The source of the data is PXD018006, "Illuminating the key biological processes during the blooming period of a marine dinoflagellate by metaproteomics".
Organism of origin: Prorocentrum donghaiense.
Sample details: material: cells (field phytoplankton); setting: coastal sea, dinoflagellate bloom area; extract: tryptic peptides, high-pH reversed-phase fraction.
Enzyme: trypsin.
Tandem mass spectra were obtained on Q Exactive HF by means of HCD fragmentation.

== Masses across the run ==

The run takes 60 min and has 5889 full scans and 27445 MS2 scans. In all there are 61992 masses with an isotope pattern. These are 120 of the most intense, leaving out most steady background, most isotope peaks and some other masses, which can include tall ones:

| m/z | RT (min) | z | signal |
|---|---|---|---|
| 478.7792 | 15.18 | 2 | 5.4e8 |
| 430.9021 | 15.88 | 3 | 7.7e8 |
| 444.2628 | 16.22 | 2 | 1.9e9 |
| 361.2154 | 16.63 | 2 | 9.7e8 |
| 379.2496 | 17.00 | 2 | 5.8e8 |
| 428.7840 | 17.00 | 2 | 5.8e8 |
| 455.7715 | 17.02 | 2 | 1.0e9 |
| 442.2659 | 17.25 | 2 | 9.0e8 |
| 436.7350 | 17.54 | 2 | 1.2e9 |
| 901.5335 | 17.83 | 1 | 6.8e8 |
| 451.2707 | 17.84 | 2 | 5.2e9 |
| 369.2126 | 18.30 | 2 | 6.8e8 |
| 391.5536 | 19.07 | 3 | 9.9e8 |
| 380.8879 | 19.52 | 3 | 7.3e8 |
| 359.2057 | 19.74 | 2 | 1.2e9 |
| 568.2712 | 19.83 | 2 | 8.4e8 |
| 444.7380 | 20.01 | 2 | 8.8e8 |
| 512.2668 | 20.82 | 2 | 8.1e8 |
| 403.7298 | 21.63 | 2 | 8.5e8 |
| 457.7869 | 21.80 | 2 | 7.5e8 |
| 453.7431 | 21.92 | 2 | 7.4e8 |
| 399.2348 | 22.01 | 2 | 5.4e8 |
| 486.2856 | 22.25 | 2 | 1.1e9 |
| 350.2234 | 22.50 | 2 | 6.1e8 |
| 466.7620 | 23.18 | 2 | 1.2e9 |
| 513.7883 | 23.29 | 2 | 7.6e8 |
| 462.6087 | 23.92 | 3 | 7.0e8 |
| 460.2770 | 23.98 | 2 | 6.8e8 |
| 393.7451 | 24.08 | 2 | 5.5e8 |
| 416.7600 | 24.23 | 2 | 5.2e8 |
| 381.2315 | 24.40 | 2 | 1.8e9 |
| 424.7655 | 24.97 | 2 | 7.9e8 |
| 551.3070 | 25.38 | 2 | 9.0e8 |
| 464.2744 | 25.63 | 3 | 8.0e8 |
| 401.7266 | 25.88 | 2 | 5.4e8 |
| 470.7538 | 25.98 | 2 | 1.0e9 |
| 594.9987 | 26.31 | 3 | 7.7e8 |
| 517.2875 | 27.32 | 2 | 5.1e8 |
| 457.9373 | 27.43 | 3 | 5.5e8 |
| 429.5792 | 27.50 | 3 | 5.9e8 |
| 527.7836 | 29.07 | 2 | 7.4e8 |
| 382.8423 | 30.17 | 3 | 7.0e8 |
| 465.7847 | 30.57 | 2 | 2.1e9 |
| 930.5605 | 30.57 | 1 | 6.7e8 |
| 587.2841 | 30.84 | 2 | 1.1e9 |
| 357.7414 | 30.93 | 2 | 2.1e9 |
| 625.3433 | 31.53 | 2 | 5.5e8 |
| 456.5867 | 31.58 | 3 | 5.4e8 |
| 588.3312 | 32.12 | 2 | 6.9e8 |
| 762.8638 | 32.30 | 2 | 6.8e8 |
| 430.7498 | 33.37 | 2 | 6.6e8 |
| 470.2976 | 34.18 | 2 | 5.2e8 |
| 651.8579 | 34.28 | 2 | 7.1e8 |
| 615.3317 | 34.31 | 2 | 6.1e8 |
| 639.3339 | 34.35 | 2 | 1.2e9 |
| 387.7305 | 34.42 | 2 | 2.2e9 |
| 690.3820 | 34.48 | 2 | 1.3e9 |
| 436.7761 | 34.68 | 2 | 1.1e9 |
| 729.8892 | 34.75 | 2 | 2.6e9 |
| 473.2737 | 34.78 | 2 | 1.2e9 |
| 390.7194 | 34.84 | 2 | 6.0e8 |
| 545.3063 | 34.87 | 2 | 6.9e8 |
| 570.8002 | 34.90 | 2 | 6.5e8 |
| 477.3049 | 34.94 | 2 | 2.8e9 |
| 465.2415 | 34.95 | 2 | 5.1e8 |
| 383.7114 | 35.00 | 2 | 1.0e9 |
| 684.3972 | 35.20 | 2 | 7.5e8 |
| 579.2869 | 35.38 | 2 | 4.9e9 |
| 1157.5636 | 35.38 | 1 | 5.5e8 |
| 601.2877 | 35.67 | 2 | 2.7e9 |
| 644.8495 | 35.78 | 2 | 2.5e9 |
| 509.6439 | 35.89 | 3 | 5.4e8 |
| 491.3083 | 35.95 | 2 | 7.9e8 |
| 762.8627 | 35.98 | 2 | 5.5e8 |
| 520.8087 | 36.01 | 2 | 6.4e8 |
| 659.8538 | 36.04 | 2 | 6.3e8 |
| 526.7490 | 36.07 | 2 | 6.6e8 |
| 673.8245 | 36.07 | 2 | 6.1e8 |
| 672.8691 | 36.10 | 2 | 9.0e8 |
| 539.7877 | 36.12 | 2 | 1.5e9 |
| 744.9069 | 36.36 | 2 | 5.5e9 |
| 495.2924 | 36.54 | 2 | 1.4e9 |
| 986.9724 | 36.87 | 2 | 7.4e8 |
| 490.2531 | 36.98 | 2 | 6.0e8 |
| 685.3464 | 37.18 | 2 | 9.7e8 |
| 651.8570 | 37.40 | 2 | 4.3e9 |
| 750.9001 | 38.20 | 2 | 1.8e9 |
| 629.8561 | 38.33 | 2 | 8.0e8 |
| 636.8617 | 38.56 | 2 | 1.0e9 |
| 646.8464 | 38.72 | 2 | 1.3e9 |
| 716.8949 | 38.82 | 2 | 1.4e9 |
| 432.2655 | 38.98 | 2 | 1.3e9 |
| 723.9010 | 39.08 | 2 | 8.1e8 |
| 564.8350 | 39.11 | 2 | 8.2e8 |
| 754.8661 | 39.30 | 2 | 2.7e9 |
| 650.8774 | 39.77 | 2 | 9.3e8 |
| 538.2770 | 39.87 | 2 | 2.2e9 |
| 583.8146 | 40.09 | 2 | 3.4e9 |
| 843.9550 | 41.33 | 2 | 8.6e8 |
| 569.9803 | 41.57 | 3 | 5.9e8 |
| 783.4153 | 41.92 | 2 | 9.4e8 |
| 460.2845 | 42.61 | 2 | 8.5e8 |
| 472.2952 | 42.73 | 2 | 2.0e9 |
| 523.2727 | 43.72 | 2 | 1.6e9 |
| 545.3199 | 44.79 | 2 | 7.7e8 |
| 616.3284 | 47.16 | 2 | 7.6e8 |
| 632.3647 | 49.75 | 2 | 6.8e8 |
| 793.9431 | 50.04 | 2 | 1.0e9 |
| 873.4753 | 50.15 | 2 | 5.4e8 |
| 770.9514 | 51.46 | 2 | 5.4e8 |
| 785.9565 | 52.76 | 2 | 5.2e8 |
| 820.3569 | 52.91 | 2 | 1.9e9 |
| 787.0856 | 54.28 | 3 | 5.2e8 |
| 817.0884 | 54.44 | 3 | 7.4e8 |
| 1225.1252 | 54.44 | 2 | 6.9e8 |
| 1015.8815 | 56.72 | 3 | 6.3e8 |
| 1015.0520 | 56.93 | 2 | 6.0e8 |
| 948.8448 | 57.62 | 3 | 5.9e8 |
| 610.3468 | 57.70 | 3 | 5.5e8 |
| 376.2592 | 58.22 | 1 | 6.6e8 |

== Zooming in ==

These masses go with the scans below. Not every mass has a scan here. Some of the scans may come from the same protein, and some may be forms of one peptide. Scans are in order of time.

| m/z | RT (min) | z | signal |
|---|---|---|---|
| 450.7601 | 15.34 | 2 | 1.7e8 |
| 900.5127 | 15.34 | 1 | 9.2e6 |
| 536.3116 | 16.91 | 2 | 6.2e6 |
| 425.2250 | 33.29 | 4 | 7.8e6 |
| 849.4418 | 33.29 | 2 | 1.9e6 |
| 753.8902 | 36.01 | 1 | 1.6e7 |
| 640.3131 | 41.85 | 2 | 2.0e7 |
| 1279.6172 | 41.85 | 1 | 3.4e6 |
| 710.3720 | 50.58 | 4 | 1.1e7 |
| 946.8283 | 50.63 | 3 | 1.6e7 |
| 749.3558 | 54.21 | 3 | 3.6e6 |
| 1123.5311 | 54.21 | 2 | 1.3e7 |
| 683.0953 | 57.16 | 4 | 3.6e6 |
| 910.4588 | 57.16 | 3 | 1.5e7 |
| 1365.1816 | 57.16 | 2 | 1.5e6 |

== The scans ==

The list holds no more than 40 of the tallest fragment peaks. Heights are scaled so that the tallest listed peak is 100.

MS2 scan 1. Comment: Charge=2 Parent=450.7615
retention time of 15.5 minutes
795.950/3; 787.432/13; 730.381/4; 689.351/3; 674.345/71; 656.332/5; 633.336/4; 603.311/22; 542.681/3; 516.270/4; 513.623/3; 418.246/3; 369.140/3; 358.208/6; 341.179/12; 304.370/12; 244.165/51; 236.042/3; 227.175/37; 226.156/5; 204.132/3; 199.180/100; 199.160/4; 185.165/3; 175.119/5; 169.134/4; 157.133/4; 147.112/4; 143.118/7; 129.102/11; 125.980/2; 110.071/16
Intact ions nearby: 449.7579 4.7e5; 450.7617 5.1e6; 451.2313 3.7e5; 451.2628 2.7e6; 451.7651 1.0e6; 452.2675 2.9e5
Rank 1: LLASSANPK
Probability: 99%
Also possible: -
Source protein: Uncharacterized protein (PCOR1329_LOCUS9719, A0ABN9QET7, Prorocentrum cordatum)
Fragment matches:
  129.10 y1-H2O
  147.11 y1
  199.18 a2
  226.16 y2-H2O
  227.18 b2
  244.17 y2
  341.18 y3-NH3
  358.21 y3
  516.27 y5
  603.31 y6
  656.33 y7-H2O
  674.35 y7
  787.43 y8

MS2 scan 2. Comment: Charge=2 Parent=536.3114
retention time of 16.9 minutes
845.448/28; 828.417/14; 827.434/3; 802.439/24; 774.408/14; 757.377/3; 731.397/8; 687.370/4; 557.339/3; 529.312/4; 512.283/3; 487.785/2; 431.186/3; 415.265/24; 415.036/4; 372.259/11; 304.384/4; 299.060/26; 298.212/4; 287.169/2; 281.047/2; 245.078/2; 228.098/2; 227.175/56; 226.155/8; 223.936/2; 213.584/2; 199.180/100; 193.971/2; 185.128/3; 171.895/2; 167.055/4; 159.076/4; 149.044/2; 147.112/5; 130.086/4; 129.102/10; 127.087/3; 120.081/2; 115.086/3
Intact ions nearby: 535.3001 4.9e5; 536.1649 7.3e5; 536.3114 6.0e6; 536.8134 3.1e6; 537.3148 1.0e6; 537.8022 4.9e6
Against scan 1, the neutral mass is about 171.10 Da heavier. Recurring here: scan 1's b2 and y1. Shifted by that mass: scan 1's y2 to 415.27 (y3 here), y3 to 529.31 (y4 here), y5 to 687.37 (y6 here), y6 to 774.41 (y7 here), y7 to 845.45 (y8 here).
Rank 1: LLASSANPK(carb)K
Probability: 90%
Also possible: -
Source protein: Uncharacterized protein (PCOR1329_LOCUS9719, A0ABN9QET7, Prorocentrum cordatum)
Fragment matches:
  129.10 y1-H2O
  130.09 y1-NH3
  147.11 y1
  159.08 int(AS)
  185.13 int(LA)
  199.18 a2
  227.18 b2
  298.21 b3
  415.27 y3
  512.28 y4-NH3
  529.31 y4
  687.37 y6
  757.38 y7-NH3
  774.41 y7
  827.43 y8-H2O
  828.42 y8-NH3
  845.45 y8

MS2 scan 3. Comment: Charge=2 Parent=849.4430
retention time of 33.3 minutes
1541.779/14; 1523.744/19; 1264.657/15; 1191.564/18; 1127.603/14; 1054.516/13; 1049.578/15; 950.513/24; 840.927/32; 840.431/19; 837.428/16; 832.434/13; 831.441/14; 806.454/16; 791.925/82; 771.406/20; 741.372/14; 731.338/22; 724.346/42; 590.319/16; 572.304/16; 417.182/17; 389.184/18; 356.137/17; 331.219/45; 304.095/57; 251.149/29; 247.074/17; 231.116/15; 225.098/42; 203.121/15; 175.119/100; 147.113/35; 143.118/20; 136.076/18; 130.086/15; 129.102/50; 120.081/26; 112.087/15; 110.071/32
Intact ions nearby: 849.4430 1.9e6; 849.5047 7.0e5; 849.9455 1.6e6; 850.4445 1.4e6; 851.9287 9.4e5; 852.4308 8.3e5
Rank 1: DMGISQVLIGHSERR
Probability: 99%
Also possible: -
Source protein: Triosephosphate isomerase (PCOR1329_LOCUS8507, A0ABN9Q7H6, Prorocentrum cordatum)
Fragment matches:
  110.07 imm. H
  112.09 imm. R-NH3
  175.12 y1
  225.10 int(HS)
  247.07 b2
  304.10 b3
  331.22 y2
  389.18 a4
  417.18 b4
  724.35 y6-NH3
  731.34 b7
  741.37 y6
  791.93 y14(2+)
  837.43 y7-NH3
  840.43 precursor-H2O(2+)
  840.93 precursor-NH3(2+)
  950.51 y8-NH3
  1049.58 y9-NH3

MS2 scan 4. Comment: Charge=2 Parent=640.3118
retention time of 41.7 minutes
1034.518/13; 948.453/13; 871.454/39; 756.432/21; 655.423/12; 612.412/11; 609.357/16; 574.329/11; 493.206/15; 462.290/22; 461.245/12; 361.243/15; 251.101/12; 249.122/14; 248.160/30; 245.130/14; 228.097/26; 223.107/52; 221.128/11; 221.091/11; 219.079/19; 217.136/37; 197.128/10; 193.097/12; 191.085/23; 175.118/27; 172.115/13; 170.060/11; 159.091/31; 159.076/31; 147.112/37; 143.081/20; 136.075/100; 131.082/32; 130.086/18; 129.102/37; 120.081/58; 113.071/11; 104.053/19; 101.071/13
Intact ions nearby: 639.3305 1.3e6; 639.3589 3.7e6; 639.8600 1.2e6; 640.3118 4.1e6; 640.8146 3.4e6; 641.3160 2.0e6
Rank 1: ASSYDFFTITK
Probability: 99%
Also possible: -
Source protein: Vacuolar protein sorting-associated protein 26 (PCOR1329_LOCUS36353, A0ABN9T7I5, Prorocentrum cordatum)
Fragment matches:
  120.08 imm. F
  129.10 y1-H2O
  130.09 y1-NH3
  131.08 a2
  136.08 imm. Y
  147.11 y1
  159.08 b2
  221.13 int(FT-CO)
  223.11 int(SY-CO)
  228.10 b3-H2O
  248.16 y2
  249.12 int(FT)
  251.10 int(SY)
  361.24 y3
  462.29 y4
  609.36 y5
  756.43 y6
  871.45 y7
  1034.52 y8

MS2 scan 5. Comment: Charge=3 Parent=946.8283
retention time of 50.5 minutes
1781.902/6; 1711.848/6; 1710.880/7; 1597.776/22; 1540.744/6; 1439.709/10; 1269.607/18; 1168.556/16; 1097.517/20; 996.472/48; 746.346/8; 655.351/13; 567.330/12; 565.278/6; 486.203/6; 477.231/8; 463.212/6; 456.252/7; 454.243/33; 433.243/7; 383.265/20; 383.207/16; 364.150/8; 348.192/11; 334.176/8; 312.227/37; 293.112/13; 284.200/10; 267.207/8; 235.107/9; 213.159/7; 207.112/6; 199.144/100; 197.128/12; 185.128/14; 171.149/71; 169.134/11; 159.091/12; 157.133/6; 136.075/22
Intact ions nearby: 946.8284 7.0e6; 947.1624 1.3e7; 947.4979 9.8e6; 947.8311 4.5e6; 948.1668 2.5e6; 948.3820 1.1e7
Rank 1: VVIAYEPVWAIGTGLTATPEDAQATHK
Probability: 70%
Also possible: VVLAYEPVWAIGTGLTATPEDAQATHK (30%)
These differ only by I and L, which have the same mass.
Source protein: Triosephosphate isomerase (PCOR1329_LOCUS8507, A0ABN9Q7H6, Prorocentrum cordatum)
Fragment matches, taking the likeliest candidate:
  136.08 imm. Y
  157.13 int(IA-CO)
  159.09 imm. W
  169.13 int(PV-CO)
  171.15 a2
  185.13 int(IA)
  197.13 int(PV)
  199.14 b2
  207.11 int(AY-CO)
  213.16 int(VI)
  235.11 int(AY)
  293.11 int(YE)
  312.23 b3
  348.19 int(IAY)
  364.15 int(AYE)
  383.21 int(PVW)
  383.27 b4
  454.24 int(PVWA)
  456.25 y4
  477.23 int(IAYE)
  567.33 int(PVWAI)
  655.35 y6
  996.47 y9
  1097.52 y10
  1168.56 y11
  1269.61 y12
  1439.71 y14
  1540.74 y15
  1597.78 y16
  1781.90 y18

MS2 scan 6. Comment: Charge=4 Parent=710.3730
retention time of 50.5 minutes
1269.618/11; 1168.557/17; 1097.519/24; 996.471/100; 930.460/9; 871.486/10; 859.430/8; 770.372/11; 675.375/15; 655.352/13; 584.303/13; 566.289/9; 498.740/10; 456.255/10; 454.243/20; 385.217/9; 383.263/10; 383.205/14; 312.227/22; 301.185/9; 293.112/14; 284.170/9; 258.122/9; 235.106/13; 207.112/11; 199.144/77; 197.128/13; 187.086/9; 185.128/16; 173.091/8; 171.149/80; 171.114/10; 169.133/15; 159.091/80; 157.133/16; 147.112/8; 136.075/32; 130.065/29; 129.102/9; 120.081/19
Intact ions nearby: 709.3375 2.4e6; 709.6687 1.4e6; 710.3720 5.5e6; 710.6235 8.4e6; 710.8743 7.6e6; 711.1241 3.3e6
Rank 1: VVIAYEPVWAIGTGLTATPEDAQATHK
Probability: 70%
Also possible: VVLAYEPVWAIGTGLTATPEDAQATHK (30%)
These differ only by I and L, which have the same mass.
Source protein: Triosephosphate isomerase (PCOR1329_LOCUS8507, A0ABN9Q7H6, Prorocentrum cordatum)
Fragment matches, taking the likeliest candidate:
  129.10 y1-H2O
  136.08 imm. Y
  147.11 y1
  157.13 int(IA-CO)
  159.09 imm. W
  169.13 int(PV-CO)
  171.11 int(IG)
  171.15 a2
  173.09 int(TA)
  185.13 int(IA)
  197.13 int(PV)
  199.14 b2
  207.11 int(AY-CO)
  235.11 int(AY)
  258.12 int(WA)
  284.17 y2
  293.11 int(YE)
  312.23 b3
  383.21 int(PVW)
  383.26 b4
  385.22 y3
  454.24 int(PVWA)
  456.26 y4
  498.74 y9(2+)
  655.35 y6
  675.38 b6
  770.37 y7
  871.49 b8
  996.47 y9
  1097.52 y10
  1168.56 y11

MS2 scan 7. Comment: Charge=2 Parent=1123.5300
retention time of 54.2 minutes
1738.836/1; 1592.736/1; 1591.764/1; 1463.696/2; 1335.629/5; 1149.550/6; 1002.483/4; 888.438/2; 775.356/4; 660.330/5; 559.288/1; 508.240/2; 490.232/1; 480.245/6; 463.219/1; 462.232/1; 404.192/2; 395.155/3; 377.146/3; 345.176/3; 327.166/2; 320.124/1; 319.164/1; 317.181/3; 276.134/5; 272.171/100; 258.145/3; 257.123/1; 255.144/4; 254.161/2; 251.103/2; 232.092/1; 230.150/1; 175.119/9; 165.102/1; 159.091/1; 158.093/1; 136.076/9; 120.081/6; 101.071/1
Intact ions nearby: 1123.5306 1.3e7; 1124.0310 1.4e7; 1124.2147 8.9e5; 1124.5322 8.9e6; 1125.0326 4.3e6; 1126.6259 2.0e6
Rank 1: YSSGIFQQWFNLDTATDPR
Probability: 99%
Also possible: -
Source protein: Uncharacterized protein (PCOR1329_LOCUS54839, A0ABN9V5W4, Prorocentrum cordatum)
Fragment matches:
  101.07 imm. Q
  120.08 imm. F
  136.08 imm. Y
  158.09 y1-NH3
  159.09 imm. W
  175.12 y1
  232.09 int(SSG)
  251.10 b2
  254.16 y2-H2O
  255.14 y2-NH3
  257.12 int(QQ)
  258.15 int(SGI)
  272.17 y2
  276.13 int(FQ)
  320.12 b3-H2O
  345.18 int(SSGI)
  377.15 b4-H2O
  395.16 b4
  404.19 int(FQQ)
  480.25 a5
  490.23 b5-H2O
  508.24 b5
  559.29 y5
  660.33 y6
  775.36 y7
  888.44 y8
  1002.48 y9
  1149.55 y10
  1335.63 y11
  1463.70 y12

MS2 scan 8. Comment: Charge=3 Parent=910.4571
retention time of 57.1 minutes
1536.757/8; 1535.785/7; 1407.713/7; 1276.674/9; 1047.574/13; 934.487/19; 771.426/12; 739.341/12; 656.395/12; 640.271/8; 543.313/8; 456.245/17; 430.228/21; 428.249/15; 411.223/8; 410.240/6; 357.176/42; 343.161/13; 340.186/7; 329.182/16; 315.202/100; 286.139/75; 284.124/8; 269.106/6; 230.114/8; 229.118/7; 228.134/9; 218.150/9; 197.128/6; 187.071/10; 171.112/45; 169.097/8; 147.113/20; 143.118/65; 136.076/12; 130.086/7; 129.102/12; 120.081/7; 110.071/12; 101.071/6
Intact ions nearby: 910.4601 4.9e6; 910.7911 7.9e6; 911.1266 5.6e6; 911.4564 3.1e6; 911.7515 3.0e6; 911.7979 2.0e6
Rank 1: GLDAVLEEMHVQMTQIYDLLDPAK
Probability: 99%
Also possible: -
Source protein: Triosephosphate isomerase (PCOR1329_LOCUS8507, A0ABN9Q7H6, Prorocentrum cordatum)
Fragment matches:
  101.07 imm. Q
  110.07 imm. H
  129.10 y1-H2O
  130.09 y1-NH3
  136.08 imm. Y
  143.12 a2
  147.11 y1
  169.10 int(PA)
  171.11 b2
  187.07 int(DA)
  218.15 y2
  228.13 int(VQ)
  229.12 int(LD)
  230.11 int(TQ)
  269.11 int(MH)
  284.12 int(DPA)
  286.14 b3
  315.20 y3
  329.18 a4
  357.18 b4
  428.25 a5
  430.23 y4
  456.25 b5
  543.31 y5
  656.40 y6
  771.43 y7
  934.49 y8
  1047.57 y9
  1276.67 y11
  1407.71 y12
  1535.79 y13

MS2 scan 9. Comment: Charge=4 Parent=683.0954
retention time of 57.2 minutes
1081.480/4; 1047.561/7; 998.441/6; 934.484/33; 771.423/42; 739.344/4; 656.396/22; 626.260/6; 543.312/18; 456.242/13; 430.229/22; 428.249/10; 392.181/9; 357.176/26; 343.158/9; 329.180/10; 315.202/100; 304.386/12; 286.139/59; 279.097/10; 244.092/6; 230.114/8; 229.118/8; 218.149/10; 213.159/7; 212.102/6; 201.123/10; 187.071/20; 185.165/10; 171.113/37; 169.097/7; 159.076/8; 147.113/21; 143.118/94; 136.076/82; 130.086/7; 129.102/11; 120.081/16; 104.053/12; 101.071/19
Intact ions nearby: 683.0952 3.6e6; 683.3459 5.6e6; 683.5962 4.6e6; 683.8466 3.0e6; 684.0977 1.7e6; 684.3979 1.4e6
The same neutral mass as scan 8, at another charge and at about the same time. Shared peaks include that scan's y2, y3, y4, y5, y6, y7, y8 and y9.
Rank 1: GLDAVLEEMHVQMTQIYDLLDPAK
Probability: 99%
Also possible: -
Source protein: Triosephosphate isomerase (PCOR1329_LOCUS8507, A0ABN9Q7H6, Prorocentrum cordatum)
Fragment matches:
  101.07 imm. Q
  104.05 imm. M
  129.10 y1-H2O
  130.09 y1-NH3
  136.08 imm. Y
  143.12 a2
  147.11 y1
  159.08 int(DA-CO)
  169.10 int(PA)
  171.11 b2
  185.17 int(VL-CO)
  187.07 int(DA)
  201.12 y2-NH3
  212.10 int(TQ-H2O)
  213.16 int(VL)
  218.15 y2
  229.12 int(LD)
  230.11 int(TQ)
  279.10 int(YD)
  286.14 b3
  315.20 y3
  329.18 a4
  357.18 b4
  392.18 int(IYD)
  428.25 a5
  430.23 y4
  456.24 b5
  543.31 y5
  656.40 y6
  771.42 y7
  934.48 y8
  1047.56 y9

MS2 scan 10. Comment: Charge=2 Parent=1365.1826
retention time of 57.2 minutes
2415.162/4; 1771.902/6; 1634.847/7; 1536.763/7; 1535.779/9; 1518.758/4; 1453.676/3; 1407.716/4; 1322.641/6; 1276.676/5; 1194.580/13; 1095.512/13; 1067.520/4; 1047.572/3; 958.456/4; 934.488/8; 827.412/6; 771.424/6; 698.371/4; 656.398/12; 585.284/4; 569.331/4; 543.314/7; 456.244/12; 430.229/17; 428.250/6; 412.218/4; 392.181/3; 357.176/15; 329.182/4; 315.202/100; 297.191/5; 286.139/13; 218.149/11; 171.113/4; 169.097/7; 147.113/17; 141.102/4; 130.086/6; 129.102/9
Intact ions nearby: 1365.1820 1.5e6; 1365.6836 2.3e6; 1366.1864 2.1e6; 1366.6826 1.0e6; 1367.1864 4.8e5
The same neutral mass as scan 8, in a different charge state and at about the same time. Recurring here: that scan's y5, y6, y7, y8, y9, y11, y12 and y13.
Rank 1: GLDAVLEEMHVQMTQIYDLLDPAK
Probability: 99%
Also possible: -
Source protein: Triosephosphate isomerase (PCOR1329_LOCUS8507, A0ABN9Q7H6, Prorocentrum cordatum)
Fragment matches:
  129.10 y1-H2O
  130.09 y1-NH3
  141.10 int(PA-CO)
  147.11 y1
  169.10 int(PA)
  171.11 b2
  218.15 y2
  286.14 b3
  297.19 y3-H2O
  315.20 y3
  329.18 a4
  357.18 b4
  392.18 int(IYD)
  412.22 y4-H2O
  428.25 a5
  430.23 y4
  456.24 b5
  543.31 y5
  569.33 b6
  656.40 y6
  698.37 b7
  771.42 y7
  827.41 b8
  934.49 y8
  958.46 b9
  1047.57 y9
  1067.52 a10
  1095.51 b10
  1194.58 b11
  1276.68 y11
  1322.64 b12
  1407.72 y12
  1453.68 b13
  1518.76 y13-NH3
  1535.78 y13
  1634.85 y14
  1771.90 y15
  2415.16 b21

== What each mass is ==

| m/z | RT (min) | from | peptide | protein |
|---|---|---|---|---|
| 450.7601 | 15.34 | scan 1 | LLASSANPK | Uncharacterized protein (A0ABN9QET7) |
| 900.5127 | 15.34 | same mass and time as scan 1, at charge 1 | LLASSANPK | Uncharacterized protein (A0ABN9QET7) |
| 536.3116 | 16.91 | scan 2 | LLASSANPK(carb)K | Uncharacterized protein (A0ABN9QET7) |
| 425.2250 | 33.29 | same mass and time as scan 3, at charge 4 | DMGISQVLIGHSERR | Triosephosphate isomerase (A0ABN9Q7H6) |
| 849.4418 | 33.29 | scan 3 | DMGISQVLIGHSERR | Triosephosphate isomerase (A0ABN9Q7H6) |
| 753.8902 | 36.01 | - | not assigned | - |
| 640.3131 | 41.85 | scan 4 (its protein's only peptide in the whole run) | ASSYDFFTITK | Vacuolar protein sorting-associated protein 26 (A0ABN9T7I5) (rests on one peptide) |
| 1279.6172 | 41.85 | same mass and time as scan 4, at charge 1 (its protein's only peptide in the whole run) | ASSYDFFTITK | Vacuolar protein sorting-associated protein 26 (A0ABN9T7I5) (rests on one peptide) |
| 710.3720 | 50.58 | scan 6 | VVIAYEPVWAIGTGLTATPEDAQATHK (I or L uncertain) | Triosephosphate isomerase (A0ABN9Q7H6) |
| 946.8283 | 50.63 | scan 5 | VVIAYEPVWAIGTGLTATPEDAQATHK (I or L uncertain) | Triosephosphate isomerase (A0ABN9Q7H6) |
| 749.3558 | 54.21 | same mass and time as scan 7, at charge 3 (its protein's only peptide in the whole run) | YSSGIFQQWFNLDTATDPR | Uncharacterized protein (A0ABN9V5W4) (rests on one peptide) |
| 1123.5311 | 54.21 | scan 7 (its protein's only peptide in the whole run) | YSSGIFQQWFNLDTATDPR | Uncharacterized protein (A0ABN9V5W4) (rests on one peptide) |
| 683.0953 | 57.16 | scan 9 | GLDAVLEEMHVQMTQIYDLLDPAK | Triosephosphate isomerase (A0ABN9Q7H6) |
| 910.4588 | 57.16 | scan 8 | GLDAVLEEMHVQMTQIYDLLDPAK | Triosephosphate isomerase (A0ABN9Q7H6) |
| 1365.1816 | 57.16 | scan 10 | GLDAVLEEMHVQMTQIYDLLDPAK | Triosephosphate isomerase (A0ABN9Q7H6) |

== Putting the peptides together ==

- Scans 1 and 2: 2 peptides of Uncharacterized protein (PCOR1329_LOCUS9719, A0ABN9QET7, Prorocentrum cordatum). These scans cover residues 647-656 of its 711 residues.
- Scans 3, 5, 6, 8, 9 and 10: 3 peptides of Triosephosphate isomerase (PCOR1329_LOCUS8507, A0ABN9Q7H6, Prorocentrum cordatum). These scans cover residues 519-533 and 575-625 of its 695 residues.